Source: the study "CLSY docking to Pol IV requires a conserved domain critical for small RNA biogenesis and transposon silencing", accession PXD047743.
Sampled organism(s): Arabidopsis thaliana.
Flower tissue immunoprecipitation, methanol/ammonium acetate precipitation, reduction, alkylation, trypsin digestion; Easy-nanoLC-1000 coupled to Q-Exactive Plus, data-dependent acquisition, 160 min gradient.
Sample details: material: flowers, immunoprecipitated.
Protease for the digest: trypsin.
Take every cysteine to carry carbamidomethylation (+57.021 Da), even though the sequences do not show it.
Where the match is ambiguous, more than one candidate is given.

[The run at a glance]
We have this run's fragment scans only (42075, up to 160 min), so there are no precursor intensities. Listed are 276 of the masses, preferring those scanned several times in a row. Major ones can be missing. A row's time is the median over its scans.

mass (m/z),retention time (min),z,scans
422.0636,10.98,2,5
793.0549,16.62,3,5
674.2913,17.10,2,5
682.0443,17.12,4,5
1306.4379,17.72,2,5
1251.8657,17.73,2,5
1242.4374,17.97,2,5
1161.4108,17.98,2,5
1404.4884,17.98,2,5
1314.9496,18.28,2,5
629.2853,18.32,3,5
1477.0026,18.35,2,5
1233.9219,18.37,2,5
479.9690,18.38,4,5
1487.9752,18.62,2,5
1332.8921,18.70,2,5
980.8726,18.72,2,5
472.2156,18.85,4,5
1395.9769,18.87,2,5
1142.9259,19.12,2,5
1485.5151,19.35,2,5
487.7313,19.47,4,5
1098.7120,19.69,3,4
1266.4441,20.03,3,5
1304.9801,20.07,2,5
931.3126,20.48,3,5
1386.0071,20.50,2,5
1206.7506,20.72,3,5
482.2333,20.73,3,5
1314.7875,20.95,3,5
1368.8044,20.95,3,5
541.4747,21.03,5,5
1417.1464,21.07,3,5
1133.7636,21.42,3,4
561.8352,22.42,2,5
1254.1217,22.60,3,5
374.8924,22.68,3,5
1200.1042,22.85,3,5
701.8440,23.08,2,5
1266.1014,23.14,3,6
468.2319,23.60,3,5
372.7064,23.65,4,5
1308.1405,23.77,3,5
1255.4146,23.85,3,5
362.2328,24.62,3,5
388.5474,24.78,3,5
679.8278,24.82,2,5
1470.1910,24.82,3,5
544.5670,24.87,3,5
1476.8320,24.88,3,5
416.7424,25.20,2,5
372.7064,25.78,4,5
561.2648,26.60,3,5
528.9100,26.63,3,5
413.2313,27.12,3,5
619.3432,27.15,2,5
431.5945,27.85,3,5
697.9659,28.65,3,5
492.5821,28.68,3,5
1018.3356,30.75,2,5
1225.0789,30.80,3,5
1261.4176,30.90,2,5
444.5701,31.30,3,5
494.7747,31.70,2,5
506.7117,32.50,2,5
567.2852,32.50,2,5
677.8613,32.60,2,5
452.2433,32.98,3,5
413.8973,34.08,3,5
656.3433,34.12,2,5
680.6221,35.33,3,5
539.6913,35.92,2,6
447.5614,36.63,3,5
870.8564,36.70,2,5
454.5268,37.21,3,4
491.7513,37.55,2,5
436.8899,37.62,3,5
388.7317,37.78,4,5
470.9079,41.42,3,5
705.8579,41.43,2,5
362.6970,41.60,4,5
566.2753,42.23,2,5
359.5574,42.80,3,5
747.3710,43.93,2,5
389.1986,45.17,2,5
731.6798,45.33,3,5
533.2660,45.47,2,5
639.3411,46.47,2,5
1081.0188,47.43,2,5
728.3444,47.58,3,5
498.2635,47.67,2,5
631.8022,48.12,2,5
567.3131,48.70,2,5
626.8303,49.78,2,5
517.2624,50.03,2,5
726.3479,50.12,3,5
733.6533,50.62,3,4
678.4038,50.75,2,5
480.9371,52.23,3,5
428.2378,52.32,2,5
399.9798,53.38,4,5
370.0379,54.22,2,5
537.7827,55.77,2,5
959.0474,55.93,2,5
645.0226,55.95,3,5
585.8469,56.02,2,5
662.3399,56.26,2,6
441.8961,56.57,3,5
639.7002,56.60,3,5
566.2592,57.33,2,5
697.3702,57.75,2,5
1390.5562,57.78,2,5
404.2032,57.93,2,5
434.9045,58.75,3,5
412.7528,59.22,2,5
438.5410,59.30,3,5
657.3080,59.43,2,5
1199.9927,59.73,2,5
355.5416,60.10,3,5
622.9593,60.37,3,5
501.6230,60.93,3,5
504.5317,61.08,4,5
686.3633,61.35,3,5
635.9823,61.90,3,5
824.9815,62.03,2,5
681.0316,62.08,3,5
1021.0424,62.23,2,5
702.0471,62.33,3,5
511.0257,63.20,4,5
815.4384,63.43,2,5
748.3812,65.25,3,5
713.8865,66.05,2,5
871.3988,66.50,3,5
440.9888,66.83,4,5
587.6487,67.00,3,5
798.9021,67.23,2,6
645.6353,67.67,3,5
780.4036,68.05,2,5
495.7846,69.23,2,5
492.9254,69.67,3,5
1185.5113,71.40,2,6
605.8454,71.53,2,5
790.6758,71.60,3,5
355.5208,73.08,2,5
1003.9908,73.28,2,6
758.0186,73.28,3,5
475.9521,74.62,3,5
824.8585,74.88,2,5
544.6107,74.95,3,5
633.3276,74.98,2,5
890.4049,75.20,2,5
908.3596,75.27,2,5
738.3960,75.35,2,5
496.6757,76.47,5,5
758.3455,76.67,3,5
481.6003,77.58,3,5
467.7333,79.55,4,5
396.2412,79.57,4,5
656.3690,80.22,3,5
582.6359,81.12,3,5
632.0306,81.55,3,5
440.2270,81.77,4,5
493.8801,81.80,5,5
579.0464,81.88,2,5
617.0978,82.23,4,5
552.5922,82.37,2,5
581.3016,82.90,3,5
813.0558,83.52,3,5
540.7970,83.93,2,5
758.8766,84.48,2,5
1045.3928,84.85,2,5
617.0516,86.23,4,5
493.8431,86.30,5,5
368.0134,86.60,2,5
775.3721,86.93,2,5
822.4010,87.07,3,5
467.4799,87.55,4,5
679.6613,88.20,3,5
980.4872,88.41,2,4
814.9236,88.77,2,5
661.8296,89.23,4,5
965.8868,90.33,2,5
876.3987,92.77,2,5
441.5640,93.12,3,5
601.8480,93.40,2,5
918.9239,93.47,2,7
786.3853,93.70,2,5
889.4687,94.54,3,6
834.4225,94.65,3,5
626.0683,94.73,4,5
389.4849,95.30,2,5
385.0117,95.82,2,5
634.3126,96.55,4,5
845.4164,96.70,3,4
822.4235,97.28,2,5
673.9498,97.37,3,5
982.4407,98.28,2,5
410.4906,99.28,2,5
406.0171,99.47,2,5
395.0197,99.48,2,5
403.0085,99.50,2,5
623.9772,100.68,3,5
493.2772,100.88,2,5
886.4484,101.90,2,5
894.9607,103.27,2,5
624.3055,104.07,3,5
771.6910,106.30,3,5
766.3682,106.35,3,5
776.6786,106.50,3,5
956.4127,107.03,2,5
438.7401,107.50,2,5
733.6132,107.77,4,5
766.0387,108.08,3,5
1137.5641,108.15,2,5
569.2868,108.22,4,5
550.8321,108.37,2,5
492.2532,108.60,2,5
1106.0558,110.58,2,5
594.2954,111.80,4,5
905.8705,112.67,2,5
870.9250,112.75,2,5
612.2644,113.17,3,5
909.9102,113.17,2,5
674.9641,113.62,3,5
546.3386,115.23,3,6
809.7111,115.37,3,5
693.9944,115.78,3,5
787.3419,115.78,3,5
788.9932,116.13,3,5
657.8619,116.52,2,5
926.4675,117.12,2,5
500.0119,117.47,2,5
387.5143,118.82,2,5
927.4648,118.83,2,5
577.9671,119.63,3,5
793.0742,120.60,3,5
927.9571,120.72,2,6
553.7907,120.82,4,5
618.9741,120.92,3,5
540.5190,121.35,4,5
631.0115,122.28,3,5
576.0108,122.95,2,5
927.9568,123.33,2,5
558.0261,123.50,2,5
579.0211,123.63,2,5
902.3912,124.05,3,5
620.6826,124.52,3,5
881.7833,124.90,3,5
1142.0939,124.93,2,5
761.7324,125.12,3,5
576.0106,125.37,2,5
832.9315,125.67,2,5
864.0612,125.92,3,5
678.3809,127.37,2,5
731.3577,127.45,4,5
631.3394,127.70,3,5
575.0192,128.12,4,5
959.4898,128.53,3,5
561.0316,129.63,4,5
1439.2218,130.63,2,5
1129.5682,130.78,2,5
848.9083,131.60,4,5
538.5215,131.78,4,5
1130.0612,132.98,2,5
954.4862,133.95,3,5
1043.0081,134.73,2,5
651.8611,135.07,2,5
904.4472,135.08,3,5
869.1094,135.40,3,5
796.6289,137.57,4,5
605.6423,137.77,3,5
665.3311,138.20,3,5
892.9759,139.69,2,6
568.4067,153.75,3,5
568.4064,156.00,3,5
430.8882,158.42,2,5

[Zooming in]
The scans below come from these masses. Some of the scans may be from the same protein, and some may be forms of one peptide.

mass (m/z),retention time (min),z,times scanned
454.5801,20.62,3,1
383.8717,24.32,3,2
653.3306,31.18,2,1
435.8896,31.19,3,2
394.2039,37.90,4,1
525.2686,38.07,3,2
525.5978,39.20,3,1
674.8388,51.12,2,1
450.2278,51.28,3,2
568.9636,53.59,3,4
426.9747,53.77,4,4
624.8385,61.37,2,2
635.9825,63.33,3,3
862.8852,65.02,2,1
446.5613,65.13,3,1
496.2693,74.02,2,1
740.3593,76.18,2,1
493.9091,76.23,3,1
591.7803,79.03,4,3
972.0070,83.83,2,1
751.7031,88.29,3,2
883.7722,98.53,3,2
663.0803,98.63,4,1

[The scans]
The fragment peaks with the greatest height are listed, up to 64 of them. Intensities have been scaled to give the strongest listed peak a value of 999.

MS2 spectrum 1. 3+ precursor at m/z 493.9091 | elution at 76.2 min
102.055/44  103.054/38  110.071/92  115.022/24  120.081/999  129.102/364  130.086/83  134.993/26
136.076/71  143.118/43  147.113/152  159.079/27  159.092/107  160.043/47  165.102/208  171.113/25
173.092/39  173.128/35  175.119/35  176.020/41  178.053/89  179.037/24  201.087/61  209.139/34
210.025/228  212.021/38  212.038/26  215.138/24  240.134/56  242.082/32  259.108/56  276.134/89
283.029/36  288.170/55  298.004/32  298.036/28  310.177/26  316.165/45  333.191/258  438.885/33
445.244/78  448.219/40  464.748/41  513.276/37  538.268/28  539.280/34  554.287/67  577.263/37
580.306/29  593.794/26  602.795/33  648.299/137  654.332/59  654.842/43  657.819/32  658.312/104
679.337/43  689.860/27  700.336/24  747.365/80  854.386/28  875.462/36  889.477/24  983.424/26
Proposed peptide: FQEAEKVAEDWK
Probability: 99%
Not ruled out: none in contention
Protein: COP1-interactive protein 1 (CIP1, F4JZY1)
Peak identities: 120.081: Imm-F | 129.102: y1-H2O | 333.191: y2 | 147.113: y1 | 648.299: y5 | 159.092: Imm-W | 276.134: b2 | 130.086: y1-NH3 | 747.365: y6 | 201.087: EA internal | 259.108: b2-NH3 | 316.165: y2-NH3 | 102.055: Imm-E | 143.118: VA-CO internal | 448.219: y3 | 173.092: EA-CO internal | 577.263: y4 | 875.462: y7 | 602.795: y10²⁺ | 657.819: y11-H2O²⁺ | 593.794: y10-H2O²⁺ | 171.113: VA internal

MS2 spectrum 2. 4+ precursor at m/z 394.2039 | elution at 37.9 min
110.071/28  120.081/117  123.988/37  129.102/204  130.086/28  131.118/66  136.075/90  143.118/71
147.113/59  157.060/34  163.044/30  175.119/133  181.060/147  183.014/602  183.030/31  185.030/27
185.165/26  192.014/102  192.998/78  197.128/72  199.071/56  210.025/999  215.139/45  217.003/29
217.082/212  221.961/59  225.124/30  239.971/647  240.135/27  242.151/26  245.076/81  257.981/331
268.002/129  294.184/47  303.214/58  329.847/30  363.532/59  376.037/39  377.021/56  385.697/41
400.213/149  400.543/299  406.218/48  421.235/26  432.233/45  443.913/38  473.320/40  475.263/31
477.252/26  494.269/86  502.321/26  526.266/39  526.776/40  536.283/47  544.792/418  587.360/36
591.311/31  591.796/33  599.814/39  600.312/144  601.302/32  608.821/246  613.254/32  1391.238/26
Proposed peptide: DELQTERDNGIKR
Probability: 99%
Not ruled out: none in contention
Protein: COP1-interactive protein 1 (CIP1, F4JZY1)
Peak identities: 544.792: y9²⁺ | 608.821: y10²⁺ | 217.082: a2 | 600.312: y10-NH3²⁺ | 175.119: y1 | 494.269: y8²⁺ | 245.076: b2 | 363.532: y9³⁺ | 303.214: y2 | 406.218: y10³⁺ | 294.184: y5²⁺ | 536.283: y9-NH3²⁺ | 473.320: y4 | 599.814: y10-H2O²⁺ | 443.913: y11³⁺ | 587.360: y5 | 329.847: y8³⁺ | 421.235: y7-NH3²⁺

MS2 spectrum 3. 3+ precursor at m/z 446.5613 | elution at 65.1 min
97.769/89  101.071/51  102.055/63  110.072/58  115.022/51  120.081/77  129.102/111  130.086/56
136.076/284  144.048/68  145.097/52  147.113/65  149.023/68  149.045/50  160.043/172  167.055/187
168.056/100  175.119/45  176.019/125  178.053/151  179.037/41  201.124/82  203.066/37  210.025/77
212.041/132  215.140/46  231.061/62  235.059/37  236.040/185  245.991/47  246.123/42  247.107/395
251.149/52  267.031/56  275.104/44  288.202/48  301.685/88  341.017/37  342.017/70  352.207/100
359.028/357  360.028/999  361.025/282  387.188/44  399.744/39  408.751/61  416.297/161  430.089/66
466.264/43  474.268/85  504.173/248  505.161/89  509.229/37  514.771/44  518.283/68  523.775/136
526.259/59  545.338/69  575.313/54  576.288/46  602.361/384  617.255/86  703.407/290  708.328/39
Proposed peptide: QYDDLTGEIRK
Probability: 99%
Not ruled out: none in contention
Protein: COP1-interactive protein 1 (CIP1, F4JZY1)
Peak identities: 602.361: y5 | 703.407: y6 | 136.076: Imm-Y | 504.173: b4-H2O | 416.297: y3 | 523.775: y9²⁺ | 129.102: y1-H2O | 352.207: y6²⁺ | 505.161: b4-NH3 | 301.685: y5²⁺ | 617.255: b5-H2O | 545.338: y4 | 147.113: y1 | 102.055: Imm-E | 408.751: y7²⁺ | 130.086: y1-NH3 | 101.071: a1 | 514.771: y9-H2O²⁺ | 275.104: b2-NH3 | 387.188: DLTG internal | 466.264: y8²⁺ | 399.744: y7-H2O²⁺

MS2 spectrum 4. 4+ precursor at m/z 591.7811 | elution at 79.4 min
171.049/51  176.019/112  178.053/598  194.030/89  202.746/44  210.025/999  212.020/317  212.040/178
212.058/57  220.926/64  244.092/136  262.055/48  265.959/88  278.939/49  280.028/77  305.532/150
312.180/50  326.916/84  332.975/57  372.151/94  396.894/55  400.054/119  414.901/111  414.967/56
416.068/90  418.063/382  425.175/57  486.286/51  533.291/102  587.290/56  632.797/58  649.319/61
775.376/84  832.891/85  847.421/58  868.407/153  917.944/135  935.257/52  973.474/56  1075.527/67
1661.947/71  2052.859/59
Proposed peptide: SADQQVADMKQSLDNAEEEKK
Probability: 90%
Not ruled out: none in contention
Protein: COP1-interactive protein 1 (CIP1, F4JZY1)
Peak identities: 868.407: y15²⁺ | 917.944: y16²⁺ | 533.291: y4 | 832.891: y14²⁺ | 775.376: y13²⁺ | 1075.527: y9 | 847.421: y7

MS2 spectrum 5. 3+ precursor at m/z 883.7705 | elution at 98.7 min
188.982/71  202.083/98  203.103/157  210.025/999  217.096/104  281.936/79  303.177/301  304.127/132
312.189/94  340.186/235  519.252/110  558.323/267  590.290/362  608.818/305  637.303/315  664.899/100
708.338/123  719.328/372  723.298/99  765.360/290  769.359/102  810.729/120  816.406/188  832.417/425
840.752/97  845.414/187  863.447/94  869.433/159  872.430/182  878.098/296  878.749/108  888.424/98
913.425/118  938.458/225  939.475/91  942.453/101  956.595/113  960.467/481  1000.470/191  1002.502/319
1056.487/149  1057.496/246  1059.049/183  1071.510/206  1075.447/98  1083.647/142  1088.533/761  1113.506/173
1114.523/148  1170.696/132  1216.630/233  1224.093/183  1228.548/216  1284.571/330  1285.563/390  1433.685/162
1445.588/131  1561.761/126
Proposed peptide: TTSDQLKDETSNLKQQLEASEQR
Probability: 99%
Not ruled out: none in contention
Protein: COP1-interactive protein 1 (CIP1, F4JZY1)
Peak identities: 1088.533: y9 | 960.467: y8 | 832.417: y7 | 719.328: y6 | 590.290: y5 | 1002.502: y17²⁺ | 608.818: y10²⁺ | 303.177: y2 | 878.098: p-NH3³⁺ | 1216.630: y10 | 938.458: y16²⁺ | 1071.510: y9-NH3 | 1000.470: b9-H2O | 816.406: y21³⁺ | 845.414: b15²⁺ | 1059.049: y18²⁺ | 1224.093: y21²⁺ | 872.430: y15-NH3²⁺ | 1433.685: b13 | 203.103: b2 | 1561.761: b14 | 708.338: b13-H2O²⁺ | 519.252: y4 | 942.453: y8-H2O | 202.083: SN internal
Probable second peptide in the scan: FSSCGGGGGSFGAGGGFGSR (2+, m/z 883.37): 637.303: y7 | 765.360: y9 | 1056.487: y12 | 1113.506: y13 | 1284.571: y16

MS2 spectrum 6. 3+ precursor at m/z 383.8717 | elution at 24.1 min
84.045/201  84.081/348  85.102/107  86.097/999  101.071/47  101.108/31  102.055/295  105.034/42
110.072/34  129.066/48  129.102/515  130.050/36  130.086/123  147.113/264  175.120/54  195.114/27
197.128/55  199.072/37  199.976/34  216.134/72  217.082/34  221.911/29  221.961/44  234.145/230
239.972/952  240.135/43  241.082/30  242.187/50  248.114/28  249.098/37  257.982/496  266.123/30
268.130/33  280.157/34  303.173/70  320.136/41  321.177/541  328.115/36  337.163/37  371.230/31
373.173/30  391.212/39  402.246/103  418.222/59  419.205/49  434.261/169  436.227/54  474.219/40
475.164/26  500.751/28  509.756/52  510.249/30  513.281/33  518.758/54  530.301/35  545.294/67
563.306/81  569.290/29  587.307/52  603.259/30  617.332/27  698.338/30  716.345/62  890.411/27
Proposed peptide: LKESEEISSK
Probability: 99%
Not ruled out: none in contention
Protein: COP1-interactive protein 1 (CIP1, F4JZY1)
Peak identities: 86.097: Imm-L/I | 321.177: y3 | 129.102: y1-H2O | 84.081: Imm-K-NH3 | 102.055: Imm-E | 147.113: y1 | 234.145: y2 | 84.045: Imm-E-H2O | 434.261: y4 | 130.086: y1-NH3 | 563.306: y5 | 216.134: y2-H2O | 545.294: y5-H2O | 716.345: b6 | 518.758: y9²⁺ | 587.307: b5 | 509.756: y9-H2O²⁺ | 242.187: b2 | 474.219: KESE internal | 199.072: ES-H2O internal | 217.082: ES internal | 101.108: Imm-K | 371.230: b3 | 698.338: b6-H2O | 510.249: y9-NH3²⁺ | 569.290: b5-H2O | 890.411: y8-H2O | 475.164: ESEE internal

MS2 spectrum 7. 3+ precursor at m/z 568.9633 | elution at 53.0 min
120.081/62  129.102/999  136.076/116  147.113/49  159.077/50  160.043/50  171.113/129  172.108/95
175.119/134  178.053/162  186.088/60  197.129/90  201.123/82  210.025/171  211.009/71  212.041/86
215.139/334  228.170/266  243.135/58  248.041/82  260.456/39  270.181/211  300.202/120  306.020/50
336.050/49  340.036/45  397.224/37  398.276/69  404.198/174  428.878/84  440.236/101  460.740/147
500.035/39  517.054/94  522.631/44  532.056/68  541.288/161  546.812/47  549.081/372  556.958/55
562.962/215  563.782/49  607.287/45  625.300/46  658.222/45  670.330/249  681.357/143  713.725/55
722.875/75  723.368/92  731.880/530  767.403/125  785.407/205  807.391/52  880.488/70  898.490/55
Proposed peptide: ELTGLRDIHETHQR
Probability: 99%
Not ruled out: none in contention
Protein: COP1-interactive protein 1 (CIP1, F4JZY1)
Peak identities: 731.880: y12²⁺ | 215.139: a2 | 670.330: y5 | 562.962: p-H2O³⁺ | 785.407: b7 | 404.198: y6²⁺ | 541.288: y4 | 460.740: y7²⁺ | 681.357: y11²⁺ | 175.119: y1 | 171.113: GL internal | 767.403: b7-H2O | 440.236: y3 | 723.368: y12-NH3²⁺ | 722.875: y12-H2O²⁺ | 880.488: b8-H2O | 243.135: b2 | 898.490: b8 | 807.391: y6 | 159.077: TG internal

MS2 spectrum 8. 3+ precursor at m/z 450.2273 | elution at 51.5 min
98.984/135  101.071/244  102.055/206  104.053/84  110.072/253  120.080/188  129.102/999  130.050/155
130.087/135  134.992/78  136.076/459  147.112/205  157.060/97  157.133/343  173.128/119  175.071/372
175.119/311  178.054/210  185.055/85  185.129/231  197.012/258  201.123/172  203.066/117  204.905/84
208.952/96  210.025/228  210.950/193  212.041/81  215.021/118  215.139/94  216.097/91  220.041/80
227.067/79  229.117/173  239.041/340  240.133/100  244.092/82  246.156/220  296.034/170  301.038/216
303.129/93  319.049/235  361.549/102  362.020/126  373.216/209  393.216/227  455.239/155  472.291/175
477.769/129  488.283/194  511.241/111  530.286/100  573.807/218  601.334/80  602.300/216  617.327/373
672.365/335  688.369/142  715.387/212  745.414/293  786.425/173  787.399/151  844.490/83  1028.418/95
Proposed peptide: DSSSQVKELEAR
Probability: 99%
Not ruled out: none in contention
Protein: COP1-interactive protein 1 (CIP1, F4JZY1)
Peak identities: 617.327: y5 | 175.071: a2 | 175.119: y1 | 745.414: y6 | 101.071: Imm-Q | 246.156: y2 | 573.807: y10²⁺ | 373.216: y6²⁺ | 102.055: Imm-E | 488.283: y4 | 477.769: y8-H2O²⁺ | 203.066: b2 | 530.286: y9²⁺ | 303.129: SSQ internal | 185.055: b2-H2O | 844.490: y7

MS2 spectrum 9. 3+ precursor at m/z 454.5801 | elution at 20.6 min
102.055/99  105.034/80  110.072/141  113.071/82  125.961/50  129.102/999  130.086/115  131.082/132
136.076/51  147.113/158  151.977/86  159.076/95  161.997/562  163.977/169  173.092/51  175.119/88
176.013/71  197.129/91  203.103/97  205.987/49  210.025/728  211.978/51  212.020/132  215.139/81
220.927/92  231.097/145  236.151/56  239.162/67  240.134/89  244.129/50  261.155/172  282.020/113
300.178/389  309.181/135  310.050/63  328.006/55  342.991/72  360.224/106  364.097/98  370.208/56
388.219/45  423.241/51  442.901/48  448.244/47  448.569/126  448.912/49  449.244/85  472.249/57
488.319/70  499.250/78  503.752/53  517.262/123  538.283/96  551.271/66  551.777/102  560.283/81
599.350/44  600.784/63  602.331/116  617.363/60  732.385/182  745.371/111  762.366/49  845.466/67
Proposed peptide: GTKTEIDEKVNK
Probability: 99%
Not ruled out: none in contention
Protein: COP1-interactive protein 1 (CIP1, F4JZY1)
Peak identities: 129.102: y1-H2O | 300.178: y5-H2O²⁺ | 732.385: y6 | 261.155: y2 | 147.113: y1 | 309.181: y5²⁺ | 131.082: y2²⁺ | 517.262: b5 | 602.331: y10²⁺ | 130.086: y1-NH3 | 745.371: b7 | 360.224: y3 | 102.055: Imm-E | 538.283: y9²⁺ | 159.076: b2 | 499.250: b5-H2O | 488.319: y4 | 845.466: y7 | 617.363: y5 | 370.208: b4-H2O | 236.151: y4-NH3²⁺ | 423.241: y7²⁺ | 244.129: y2-NH3 | 388.219: b4 | 599.350: y5-H2O

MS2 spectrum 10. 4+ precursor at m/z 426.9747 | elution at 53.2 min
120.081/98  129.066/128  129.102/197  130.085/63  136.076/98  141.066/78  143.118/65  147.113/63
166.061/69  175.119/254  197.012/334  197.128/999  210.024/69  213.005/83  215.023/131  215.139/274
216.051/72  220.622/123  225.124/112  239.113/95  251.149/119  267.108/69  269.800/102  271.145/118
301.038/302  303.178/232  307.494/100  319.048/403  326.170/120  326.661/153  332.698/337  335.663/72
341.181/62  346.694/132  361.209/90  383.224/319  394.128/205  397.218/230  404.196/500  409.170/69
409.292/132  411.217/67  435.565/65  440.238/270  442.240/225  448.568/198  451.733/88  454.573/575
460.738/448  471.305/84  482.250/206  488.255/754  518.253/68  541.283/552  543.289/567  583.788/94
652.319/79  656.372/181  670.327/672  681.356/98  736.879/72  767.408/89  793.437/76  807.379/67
The same neutral mass as scan 7, in a different charge state and at about the same time. Shared peaks include scan 7's y1, y3, y4, y5, y6, y6²⁺, y7²⁺ and y11²⁺.
Proposed peptide: ELTGLRDIHETHQR
Probability: 99%
Not ruled out: none in contention
Protein: COP1-interactive protein 1 (CIP1, F4JZY1)
Peak identities: 488.255: y12³⁺ | 670.327: y5 | 454.573: y11³⁺ | 541.283: y4 | 404.196: y6²⁺ | 460.738: y7²⁺ | 215.139: a2 | 440.238: y3 | 175.119: y1 | 303.178: y2 | 442.240: GLRD internal | 326.661: y5-H2O²⁺ | 220.622: y3²⁺ | 326.170: b3-H2O | 251.149: IH internal | 271.145: y4²⁺ | 225.124: b2-H2O | 269.800: y6³⁺ | 307.494: y7³⁺ | 681.356: y11²⁺ | 239.113: TH internal | 767.408: b7-H2O | 451.733: y7-H2O²⁺ | 652.319: y5-H2O | 335.663: y5²⁺ | 267.108: HE internal | 518.253: y8²⁺ | 807.379: y6 | 435.565: y10³⁺ | 341.181: y11⁴⁺

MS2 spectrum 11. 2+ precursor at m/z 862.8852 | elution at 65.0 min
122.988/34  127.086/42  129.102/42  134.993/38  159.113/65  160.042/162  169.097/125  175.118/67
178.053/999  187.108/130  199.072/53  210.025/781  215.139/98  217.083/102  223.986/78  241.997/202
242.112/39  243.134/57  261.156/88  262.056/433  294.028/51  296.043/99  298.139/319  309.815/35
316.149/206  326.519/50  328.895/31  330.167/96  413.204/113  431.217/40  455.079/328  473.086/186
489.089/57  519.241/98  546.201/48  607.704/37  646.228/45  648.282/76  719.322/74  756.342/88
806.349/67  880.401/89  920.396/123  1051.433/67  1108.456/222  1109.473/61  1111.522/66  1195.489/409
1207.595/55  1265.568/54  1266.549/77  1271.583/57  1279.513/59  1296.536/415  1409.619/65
Proposed peptide: VSELTSGMNSAEEENK
Probability: 99%
Not ruled out: none in contention
Protein: COP1-interactive protein 1 (CIP1, F4JZY1)
Peak identities: 1296.536: y12 | 1195.489: y11 | 298.139: b3-H2O | 1108.456: y10 | 316.149: b3 | 187.108: b2 | 169.097: b2-H2O | 920.396: y8 | 519.241: y4 | 330.167: SEL internal | 261.156: y2 | 648.282: y5 | 719.322: y6 | 806.349: y7 | 1051.433: y9 | 159.113: a2 | 1409.619: y13 | 1279.513: y12-NH3 | 129.102: y1-H2O

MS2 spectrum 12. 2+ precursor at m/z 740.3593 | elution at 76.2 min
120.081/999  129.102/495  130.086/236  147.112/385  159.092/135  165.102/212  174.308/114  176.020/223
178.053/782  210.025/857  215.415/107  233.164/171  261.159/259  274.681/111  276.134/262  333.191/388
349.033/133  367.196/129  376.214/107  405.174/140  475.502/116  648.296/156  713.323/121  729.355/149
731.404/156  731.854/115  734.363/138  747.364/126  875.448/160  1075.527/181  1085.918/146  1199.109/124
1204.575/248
Same neutral mass as scan 1, at another charge and at about the same time. Shared peaks include that scan's b2, y1, y2, y5, y6 and y7.
Proposed peptide: FQEAEKVAEDWK
Probability: 99%
Not ruled out: none in contention
Protein: COP1-interactive protein 1 (CIP1, F4JZY1)
Peak identities: 120.081: Imm-F | 129.102: y1-H2O | 333.191: y2 | 147.112: y1 | 276.134: b2 | 1204.575: y10 | 130.086: y1-NH3 | 1075.527: y9 | 875.448: y7 | 648.296: y5 | 729.355: y6-H2O | 405.174: b3 | 159.092: Imm-W | 747.364: y6

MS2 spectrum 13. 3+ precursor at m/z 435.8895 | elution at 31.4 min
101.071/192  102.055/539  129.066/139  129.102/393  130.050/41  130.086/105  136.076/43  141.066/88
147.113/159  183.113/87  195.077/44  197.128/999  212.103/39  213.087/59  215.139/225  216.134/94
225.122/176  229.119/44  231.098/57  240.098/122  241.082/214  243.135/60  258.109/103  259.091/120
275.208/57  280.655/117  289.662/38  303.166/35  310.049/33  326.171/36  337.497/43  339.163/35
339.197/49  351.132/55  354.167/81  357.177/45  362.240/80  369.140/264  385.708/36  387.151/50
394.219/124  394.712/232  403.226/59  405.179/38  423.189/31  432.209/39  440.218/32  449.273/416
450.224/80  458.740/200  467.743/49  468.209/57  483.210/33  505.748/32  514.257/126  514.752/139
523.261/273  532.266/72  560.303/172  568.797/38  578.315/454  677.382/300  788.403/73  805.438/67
Proposed peptide: ELEEQVESSKK
Probability: 99%
Not ruled out: none in contention
Protein: COP1-interactive protein 1 (CIP1, F4JZY1)
Peak identities: 102.055: a1 | 578.315: y5 | 449.273: y4 | 129.102: y1-H2O | 677.382: y6 | 523.261: y9-H2O²⁺ | 369.140: EEQ-H2O internal | 394.712: y7-NH3²⁺ | 215.139: a2 | 241.082: EE-H2O internal | 458.740: y8-H2O²⁺ | 101.071: Imm-Q | 225.122: b2-H2O | 560.303: y5-H2O | 147.113: y1 | 394.219: y7-H2O²⁺ | 240.098: EQ-H2O internal | 259.091: EE internal | 280.655: y5-H2O²⁺ | 130.086: y1-NH3 | 258.109: EQ internal | 216.134: y4-H2O²⁺ | 354.167: b3-H2O | 362.240: y3 | 532.266: y9²⁺ | 805.438: y7 | 243.135: b2 | 403.226: y7²⁺ | 275.208: y2 | 231.098: EE-CO internal | 387.151: EEQ internal | 339.197: y6²⁺ | 467.743: y8²⁺ | 357.177: EQV internal | 229.119: VE internal | 432.209: ESSK internal | 289.662: y5²⁺ | 303.166: SSK internal | 483.210: b4-H2O

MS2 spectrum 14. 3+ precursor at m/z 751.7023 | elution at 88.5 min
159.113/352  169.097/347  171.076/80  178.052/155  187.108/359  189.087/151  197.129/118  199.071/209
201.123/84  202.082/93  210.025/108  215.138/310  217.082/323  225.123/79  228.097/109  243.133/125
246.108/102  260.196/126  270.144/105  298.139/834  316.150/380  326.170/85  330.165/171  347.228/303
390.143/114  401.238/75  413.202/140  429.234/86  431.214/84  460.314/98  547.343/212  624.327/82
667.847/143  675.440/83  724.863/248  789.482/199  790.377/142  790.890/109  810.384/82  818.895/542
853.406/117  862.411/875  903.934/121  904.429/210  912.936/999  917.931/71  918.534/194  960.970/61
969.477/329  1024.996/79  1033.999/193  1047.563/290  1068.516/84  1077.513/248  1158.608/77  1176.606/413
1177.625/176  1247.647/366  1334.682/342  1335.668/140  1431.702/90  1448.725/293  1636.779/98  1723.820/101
Compared with scan 11, the neutral mass is about 528.33 Da heavier. Shared peaks include that scan's b2 and b3. Moved by the same mass: that scan's y2 to 789.482 (y7 here), y4 to 1047.563 (y9 here), y5 to 1176.606 (y10 here), y6 to 1247.647 (y11 here), y7 to 1334.682 (y12 here).
Proposed peptide: VSELTSGMNSAEEENKSLSLK
Probability: 99%
Not ruled out: none in contention
Protein: COP1-interactive protein 1 (CIP1, F4JZY1)
Peak identities: 912.936: y17²⁺ | 862.411: y16²⁺ | 298.139: b3-H2O | 818.895: y15²⁺ | 1176.606: y10 | 316.150: b3 | 1247.647: y11 | 187.108: b2 | 159.113: a2 | 169.097: b2-H2O | 1334.682: y12 | 969.477: y18²⁺ | 217.082: SE internal | 215.138: LT internal | 347.228: y3 | 1448.725: y13 | 1047.563: y9 | 724.863: y13²⁺ | 1077.513: y20²⁺ | 547.343: y5 | 904.429: y17-NH3²⁺ | 199.071: SE-H2O internal | 789.482: y7 | 918.534: y8 | 1033.999: y19²⁺ | 330.165: SEL internal | 189.087: TS internal | 667.847: y12²⁺ | 790.377: y14²⁺ | 260.196: y2 | 243.133: EL internal | 903.934: y17-H2O²⁺ | 197.129: LT-H2O internal | 853.406: y16-H2O²⁺ | 390.143: SGMN internal | 228.097: TSG-H2O internal | 246.108: TSG internal | 1723.820: y16 | 1636.779: y15 | 460.314: y4 | 202.082: NS internal | 1431.702: y13-NH3 | 429.234: b4 | 1068.516: y20-H2O²⁺ | 201.123: SL internal | 431.214: SELT internal | 675.440: y6 | 624.327: y11²⁺ | 810.384: y15-NH3²⁺ | 171.076: TS-H2O internal | 225.123: EL-H2O internal | 1024.996: y19-H2O²⁺ | 1158.608: y10-H2O | 401.238: a4 | 960.970: y18-NH3²⁺

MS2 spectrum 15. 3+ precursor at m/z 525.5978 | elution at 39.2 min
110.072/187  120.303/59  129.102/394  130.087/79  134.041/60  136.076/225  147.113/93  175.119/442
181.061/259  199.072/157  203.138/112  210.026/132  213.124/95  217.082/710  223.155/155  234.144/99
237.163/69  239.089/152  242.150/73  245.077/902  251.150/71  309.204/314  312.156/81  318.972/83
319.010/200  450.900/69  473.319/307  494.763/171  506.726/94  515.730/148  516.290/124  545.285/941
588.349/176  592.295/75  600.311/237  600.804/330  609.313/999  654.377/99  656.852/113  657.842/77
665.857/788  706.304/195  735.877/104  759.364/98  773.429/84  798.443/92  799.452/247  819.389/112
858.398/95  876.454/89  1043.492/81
Against scan 2, this peptide measures about 0.99 Da heavier. Recurring here: scan 2's b2, y1 and y4. Shifted by that mass, divided by the ion's charge: scan 2's y5 to 588.349, y8²⁺ to 494.763, y9²⁺ to 545.285, y10²⁺ to 609.313.
Proposed peptide: DELQTERDN(+0.98)GIKR
Probability: 99%
Not ruled out: none in contention
Protein: COP1-interactive protein 1 (CIP1, F4JZY1)
Peak identities: 609.313: y10²⁺ | 545.285: y9²⁺ | 245.077: b2 | 665.857: y11²⁺ | 217.082: a2 | 175.119: y1 | 600.804: y10-NH3²⁺ | 473.319: y4 | 600.311: y10-H2O²⁺ | 588.349: y5 | 494.763: y8²⁺ | 656.852: y11-H2O²⁺ | 242.150: LQ internal | 237.163: y4²⁺

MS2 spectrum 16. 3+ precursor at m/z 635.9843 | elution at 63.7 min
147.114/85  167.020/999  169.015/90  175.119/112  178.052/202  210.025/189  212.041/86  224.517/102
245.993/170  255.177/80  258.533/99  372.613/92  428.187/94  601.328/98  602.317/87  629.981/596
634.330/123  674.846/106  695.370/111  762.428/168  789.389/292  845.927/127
Proposed peptide: QSLDNAEEEKKMLSQR
Probability: 90%
Not ruled out: none in contention
Protein: COP1-interactive protein 1 (CIP1, F4JZY1)
Peak identities: 629.981: p-H2O³⁺ | 789.389: y13²⁺ | 762.428: y6 | 845.927: y14²⁺ | 634.330: y5 | 175.119: y1 | 674.846: y11²⁺

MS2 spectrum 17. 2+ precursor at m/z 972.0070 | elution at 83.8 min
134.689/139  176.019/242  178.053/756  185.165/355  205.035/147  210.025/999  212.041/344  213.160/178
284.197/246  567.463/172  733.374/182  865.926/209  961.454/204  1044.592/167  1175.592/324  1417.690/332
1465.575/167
Proposed peptide: LVAELNQTLNNAEEEKK
Probability: 90%
Not ruled out: none in contention
Protein: COP1-interactive protein 1 (CIP1, F4JZY1)
Peak identities: 185.165: a2 | 1417.690: y12 | 1175.592: y10 | 284.197: b3 | 865.926: y15²⁺ | 961.454: y8 | 733.374: y6 | 213.160: b2

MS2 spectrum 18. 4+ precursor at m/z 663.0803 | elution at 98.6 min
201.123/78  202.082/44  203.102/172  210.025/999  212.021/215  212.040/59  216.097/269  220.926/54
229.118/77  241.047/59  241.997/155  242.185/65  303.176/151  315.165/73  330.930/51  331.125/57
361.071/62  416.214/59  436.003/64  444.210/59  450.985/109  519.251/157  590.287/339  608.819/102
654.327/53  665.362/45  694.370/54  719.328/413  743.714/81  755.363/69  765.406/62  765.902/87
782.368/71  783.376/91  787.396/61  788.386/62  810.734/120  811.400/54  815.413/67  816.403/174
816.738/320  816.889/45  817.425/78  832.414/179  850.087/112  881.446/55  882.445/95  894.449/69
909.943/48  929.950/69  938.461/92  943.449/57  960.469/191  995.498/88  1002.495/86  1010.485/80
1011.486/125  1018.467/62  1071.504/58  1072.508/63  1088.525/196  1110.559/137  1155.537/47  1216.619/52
Same neutral mass as scan 5, at another charge and at about the same time. The peaks in common include that scan's y7, y8, y9, y10, y10²⁺, y16²⁺, y17²⁺ and y21³⁺.
Proposed peptide: TTSDQLKDETSNLKQQLEASEQR
Probability: 99%
Not ruled out: none in contention
Protein: COP1-interactive protein 1 (CIP1, F4JZY1)
Peak identities: 719.328: y6 | 590.287: y5 | 816.738: y21³⁺+i | 1088.525: y9 | 960.469: y8 | 832.414: y7 | 816.403: y21³⁺ | 203.102: b2 | 519.251: y4 | 303.176: y2 | 850.087: y22³⁺ | 608.819: y10²⁺ | 938.461: y16²⁺ | 765.902: y13²⁺ | 1002.495: y17²⁺ | 315.165: SNL internal | 929.950: y16-NH3²⁺ | 1072.508: y9-NH3+i | 1018.467: b9 | 787.396: y20³⁺ | 444.210: SDQL internal | 416.214: TSNL internal | 1071.504: y9-NH3 | 943.449: y8-NH3 | 331.125: SDQ internal | 1216.619: y10 | 665.362: y11²⁺

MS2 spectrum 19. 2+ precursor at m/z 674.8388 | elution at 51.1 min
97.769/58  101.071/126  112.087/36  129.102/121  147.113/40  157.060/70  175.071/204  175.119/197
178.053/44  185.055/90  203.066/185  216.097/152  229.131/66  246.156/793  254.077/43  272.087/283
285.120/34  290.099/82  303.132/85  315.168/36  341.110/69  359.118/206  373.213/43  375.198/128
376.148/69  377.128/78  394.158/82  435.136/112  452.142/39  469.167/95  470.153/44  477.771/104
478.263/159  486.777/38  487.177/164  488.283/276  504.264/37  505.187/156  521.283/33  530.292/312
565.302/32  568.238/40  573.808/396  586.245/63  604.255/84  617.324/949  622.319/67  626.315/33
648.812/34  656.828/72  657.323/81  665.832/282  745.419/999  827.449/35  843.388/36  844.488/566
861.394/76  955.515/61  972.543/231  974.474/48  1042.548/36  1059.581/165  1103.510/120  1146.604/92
Same neutral mass as scan 8, in a different charge state and at about the same time. The peaks in common include scan 8's y2, y4, y5, y6, y6²⁺, y7, y9²⁺ and y10²⁺.
Proposed peptide: DSSSQVKELEAR
Probability: 99%
Not ruled out: none in contention
Protein: COP1-interactive protein 1 (CIP1, F4JZY1)
Peak identities: 745.419: y6 | 617.324: y5 | 246.156: y2 | 844.488: y7 | 573.808: y10²⁺ | 530.292: y9²⁺ | 272.087: b3-H2O | 665.832: p-H2O²⁺ | 488.283: y4 | 972.543: y8 | 359.118: b4-H2O | 175.071: a2 | 175.119: y1 | 203.066: b2 | 1059.581: y9 | 487.177: b5-H2O | 478.263: y8-NH3²⁺ | 505.187: b5 | 216.097: SQ internal | 375.198: y3 | 101.071: Imm-Q | 1103.510: b10 | 477.771: y8-H2O²⁺ | 1146.604: y10 | 185.055: b2-H2O | 303.132: SSQ internal | 604.255: b6 | 290.099: b3 | 377.128: b4 | 861.394: b8 | 229.131: y2-NH3 | 586.245: b6-H2O | 955.515: y8-NH3 | 974.474: b9 | 373.213: y6²⁺ | 486.777: y8²⁺ | 112.087: Imm-R-NH3 | 843.388: b8-H2O | 1042.548: y9-NH3 | 315.168: SQV internal | 285.120: SSQ-H2O internal | 521.283: y9-H2O²⁺

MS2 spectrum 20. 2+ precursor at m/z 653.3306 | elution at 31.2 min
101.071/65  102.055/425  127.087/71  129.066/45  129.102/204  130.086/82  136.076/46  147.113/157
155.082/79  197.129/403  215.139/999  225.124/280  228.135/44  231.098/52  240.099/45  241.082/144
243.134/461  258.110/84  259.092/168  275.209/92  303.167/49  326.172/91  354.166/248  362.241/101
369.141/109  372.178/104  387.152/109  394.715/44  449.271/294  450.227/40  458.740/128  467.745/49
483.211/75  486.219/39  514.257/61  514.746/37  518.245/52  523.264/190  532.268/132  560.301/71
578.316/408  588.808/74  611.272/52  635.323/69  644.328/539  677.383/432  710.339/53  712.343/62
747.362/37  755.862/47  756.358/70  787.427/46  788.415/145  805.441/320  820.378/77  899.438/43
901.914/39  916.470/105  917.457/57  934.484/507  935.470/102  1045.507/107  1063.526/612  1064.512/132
The same neutral mass as scan 13, at another charge and at about the same time. Shared peaks include that scan's y2, y3, y4, y5, y6, y7, y8²⁺ and y9²⁺.
Proposed peptide: ELEEQVESSKK
Probability: 99%
Not ruled out: none in contention
Protein: COP1-interactive protein 1 (CIP1, F4JZY1)
Peak identities: 215.139: a2 | 1063.526: y9 | 644.328: p-H2O²⁺ | 934.484: y8 | 243.134: b2 | 677.383: y6 | 102.055: a1 | 578.316: y5 | 805.441: y7 | 449.271: y4 | 225.124: b2-H2O | 354.166: b3-H2O | 129.102: y1-H2O | 523.264: y9-H2O²⁺ | 259.092: EE internal | 147.113: y1 | 788.415: y7-NH3 | 241.082: EE-H2O internal | 532.268: y9²⁺ | 458.740: y8-H2O²⁺ | 369.141: EEQ-H2O internal | 387.152: EEQ internal | 1045.507: y9-H2O | 916.470: y8-H2O | 372.178: b3 | 362.241: y3 | 275.209: y2 | 258.110: EQ internal | 130.086: y1-NH3 | 483.211: b4-H2O | 588.808: y10²⁺ | 560.301: y5-H2O | 101.071: Imm-Q | 917.457: y8-NH3 | 710.339: b6-H2O | 611.272: b5-H2O | 231.098: EE-CO internal | 467.745: y8²⁺ | 303.167: SSK internal | 787.427: y7-H2O | 240.099: EQ-H2O internal | 394.715: y7-NH3²⁺ | 228.135: QV internal | 486.219: EEQV internal

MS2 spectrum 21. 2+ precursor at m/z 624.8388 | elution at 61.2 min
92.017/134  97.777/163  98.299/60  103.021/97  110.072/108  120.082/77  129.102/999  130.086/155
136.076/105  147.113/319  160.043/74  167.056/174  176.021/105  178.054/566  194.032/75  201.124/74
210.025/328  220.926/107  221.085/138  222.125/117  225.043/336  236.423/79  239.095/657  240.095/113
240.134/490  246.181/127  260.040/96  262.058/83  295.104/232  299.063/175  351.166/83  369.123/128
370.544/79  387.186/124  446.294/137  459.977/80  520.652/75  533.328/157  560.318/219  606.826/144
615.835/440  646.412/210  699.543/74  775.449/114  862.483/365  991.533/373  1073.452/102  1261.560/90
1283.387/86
Proposed peptide: EKESELSSLVK
Probability: 99%
Not ruled out: none in contention
Protein: COP1-interactive protein 1 (CIP1, F4JZY1)
Peak identities: 129.102: y1-H2O | 240.134: b2-H2O | 615.835: p-H2O²⁺ | 991.533: y9 | 862.483: y8 | 147.113: y1 | 560.318: y10²⁺ | 646.412: y6 | 533.328: y5 | 130.086: y1-NH3 | 446.294: y4 | 246.181: y2 | 387.186: b3 | 775.449: y7

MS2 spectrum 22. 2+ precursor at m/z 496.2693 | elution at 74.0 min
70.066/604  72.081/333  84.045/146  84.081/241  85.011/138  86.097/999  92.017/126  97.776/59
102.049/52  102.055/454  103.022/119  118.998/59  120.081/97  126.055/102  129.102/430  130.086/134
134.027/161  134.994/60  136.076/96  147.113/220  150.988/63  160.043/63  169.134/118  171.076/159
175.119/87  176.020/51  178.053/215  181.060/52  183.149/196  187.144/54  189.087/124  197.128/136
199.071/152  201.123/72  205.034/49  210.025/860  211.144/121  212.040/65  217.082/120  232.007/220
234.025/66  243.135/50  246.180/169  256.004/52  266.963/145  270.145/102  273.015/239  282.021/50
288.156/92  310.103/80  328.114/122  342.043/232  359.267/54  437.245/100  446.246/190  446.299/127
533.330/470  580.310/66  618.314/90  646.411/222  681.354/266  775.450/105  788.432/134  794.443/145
Against scan 21, the neutral mass is about 257.14 Da lighter. Recurring here: scan 21's y1, y2, y4, y5, y6 and y7.
Proposed peptide: ESELSSLVK
Probability: 99%
Not ruled out: none in contention
Protein: COP1-interactive protein 1 (CIP1, F4JZY1)
Peak identities: 86.097: Imm-L/I | 533.330: y5 | 102.055: a1 | 129.102: y1-H2O | 72.081: Imm-V | 84.081: Imm-K-NH3 | 646.411: y6 | 147.113: y1 | 246.180: y2 | 199.071: b2-H2O | 84.045: Imm-E-H2O | 130.086: y1-NH3 | 446.299: y4 | 189.087: a2 | 328.114: b3-H2O | 217.082: b2 | 775.450: y7 | 270.145: LSS-H2O internal | 288.156: LSS internal | 359.267: y3

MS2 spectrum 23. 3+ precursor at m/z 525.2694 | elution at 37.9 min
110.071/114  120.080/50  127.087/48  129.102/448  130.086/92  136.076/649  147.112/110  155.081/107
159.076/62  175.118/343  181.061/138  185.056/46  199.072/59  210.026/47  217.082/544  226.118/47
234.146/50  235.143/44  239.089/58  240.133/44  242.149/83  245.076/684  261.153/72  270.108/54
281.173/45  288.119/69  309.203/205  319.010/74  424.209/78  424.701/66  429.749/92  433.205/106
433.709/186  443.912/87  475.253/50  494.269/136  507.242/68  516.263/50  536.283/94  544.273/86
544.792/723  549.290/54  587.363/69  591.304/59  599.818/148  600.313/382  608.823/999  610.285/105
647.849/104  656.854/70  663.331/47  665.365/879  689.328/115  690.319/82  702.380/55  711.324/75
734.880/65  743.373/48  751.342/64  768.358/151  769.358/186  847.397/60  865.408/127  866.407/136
Same neutral mass as scan 2, in a different charge state and at about the same time. Shared peaks include scan 2's b2, y1, y5, y8²⁺, y9²⁺, y10²⁺ and y11³⁺.
Proposed peptide: DELQTERDNGIKR
Probability: 99%
Not ruled out: none in contention
Protein: COP1-interactive protein 1 (CIP1, F4JZY1)
Peak identities: 608.823: y10²⁺ | 665.365: y11²⁺ | 544.792: y9²⁺ | 245.076: b2 | 217.082: a2 | 600.313: y10-NH3²⁺ | 175.118: y1 | 599.818: y10-H2O²⁺ | 494.269: y8²⁺ | 536.283: y9-NH3²⁺ | 429.749: y7²⁺ | 443.912: y11³⁺ | 242.149: LQ internal | 656.854: y11-NH3²⁺ | 587.363: y5 | 702.380: y6

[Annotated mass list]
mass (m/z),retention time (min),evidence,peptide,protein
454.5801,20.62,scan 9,GTKTEIDEKVNK,CIP1
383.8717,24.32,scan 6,LKESEEISSK,CIP1
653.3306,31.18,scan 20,ELEEQVESSKK,CIP1
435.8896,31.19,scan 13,ELEEQVESSKK,CIP1
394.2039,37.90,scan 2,DELQTERDNGIKR,CIP1
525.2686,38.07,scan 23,DELQTERDNGIKR,CIP1
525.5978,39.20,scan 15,DELQTERDN(+0.98)GIKR,CIP1
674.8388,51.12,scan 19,DSSSQVKELEAR,CIP1
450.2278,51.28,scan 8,DSSSQVKELEAR,CIP1
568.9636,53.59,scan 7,ELTGLRDIHETHQR,CIP1
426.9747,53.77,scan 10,ELTGLRDIHETHQR,CIP1
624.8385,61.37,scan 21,EKESELSSLVK,CIP1
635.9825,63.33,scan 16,QSLDNAEEEKKMLSQR,CIP1
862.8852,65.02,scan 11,VSELTSGMNSAEEENK,CIP1
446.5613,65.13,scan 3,QYDDLTGEIRK,CIP1
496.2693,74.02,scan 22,ESELSSLVK,CIP1
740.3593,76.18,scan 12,FQEAEKVAEDWK,CIP1
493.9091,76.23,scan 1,FQEAEKVAEDWK,CIP1
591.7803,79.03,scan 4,SADQQVADMKQSLDNAEEEKK,CIP1
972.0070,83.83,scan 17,LVAELNQTLNNAEEEKK,CIP1
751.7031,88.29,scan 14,VSELTSGMNSAEEENKSLSLK,CIP1
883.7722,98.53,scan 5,TTSDQLKDETSNLKQQLEASEQR,CIP1
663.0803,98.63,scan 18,TTSDQLKDETSNLKQQLEASEQR,CIP1

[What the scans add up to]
- Scans 1, 2, 3, 4, 5, 6, 7, 8, 9, 10, 11, 12, 13, 14, 15, 16, 17, 18, 19, 20, 21, 22 and 23: 16 peptides of COP1-interactive protein 1 (CIP1, F4JZY1). These scans cover residues 28-39, 76-86, 170-179, 227-295, 527-554, 678-714, 749-762 and 851-862 of its 1586 residues.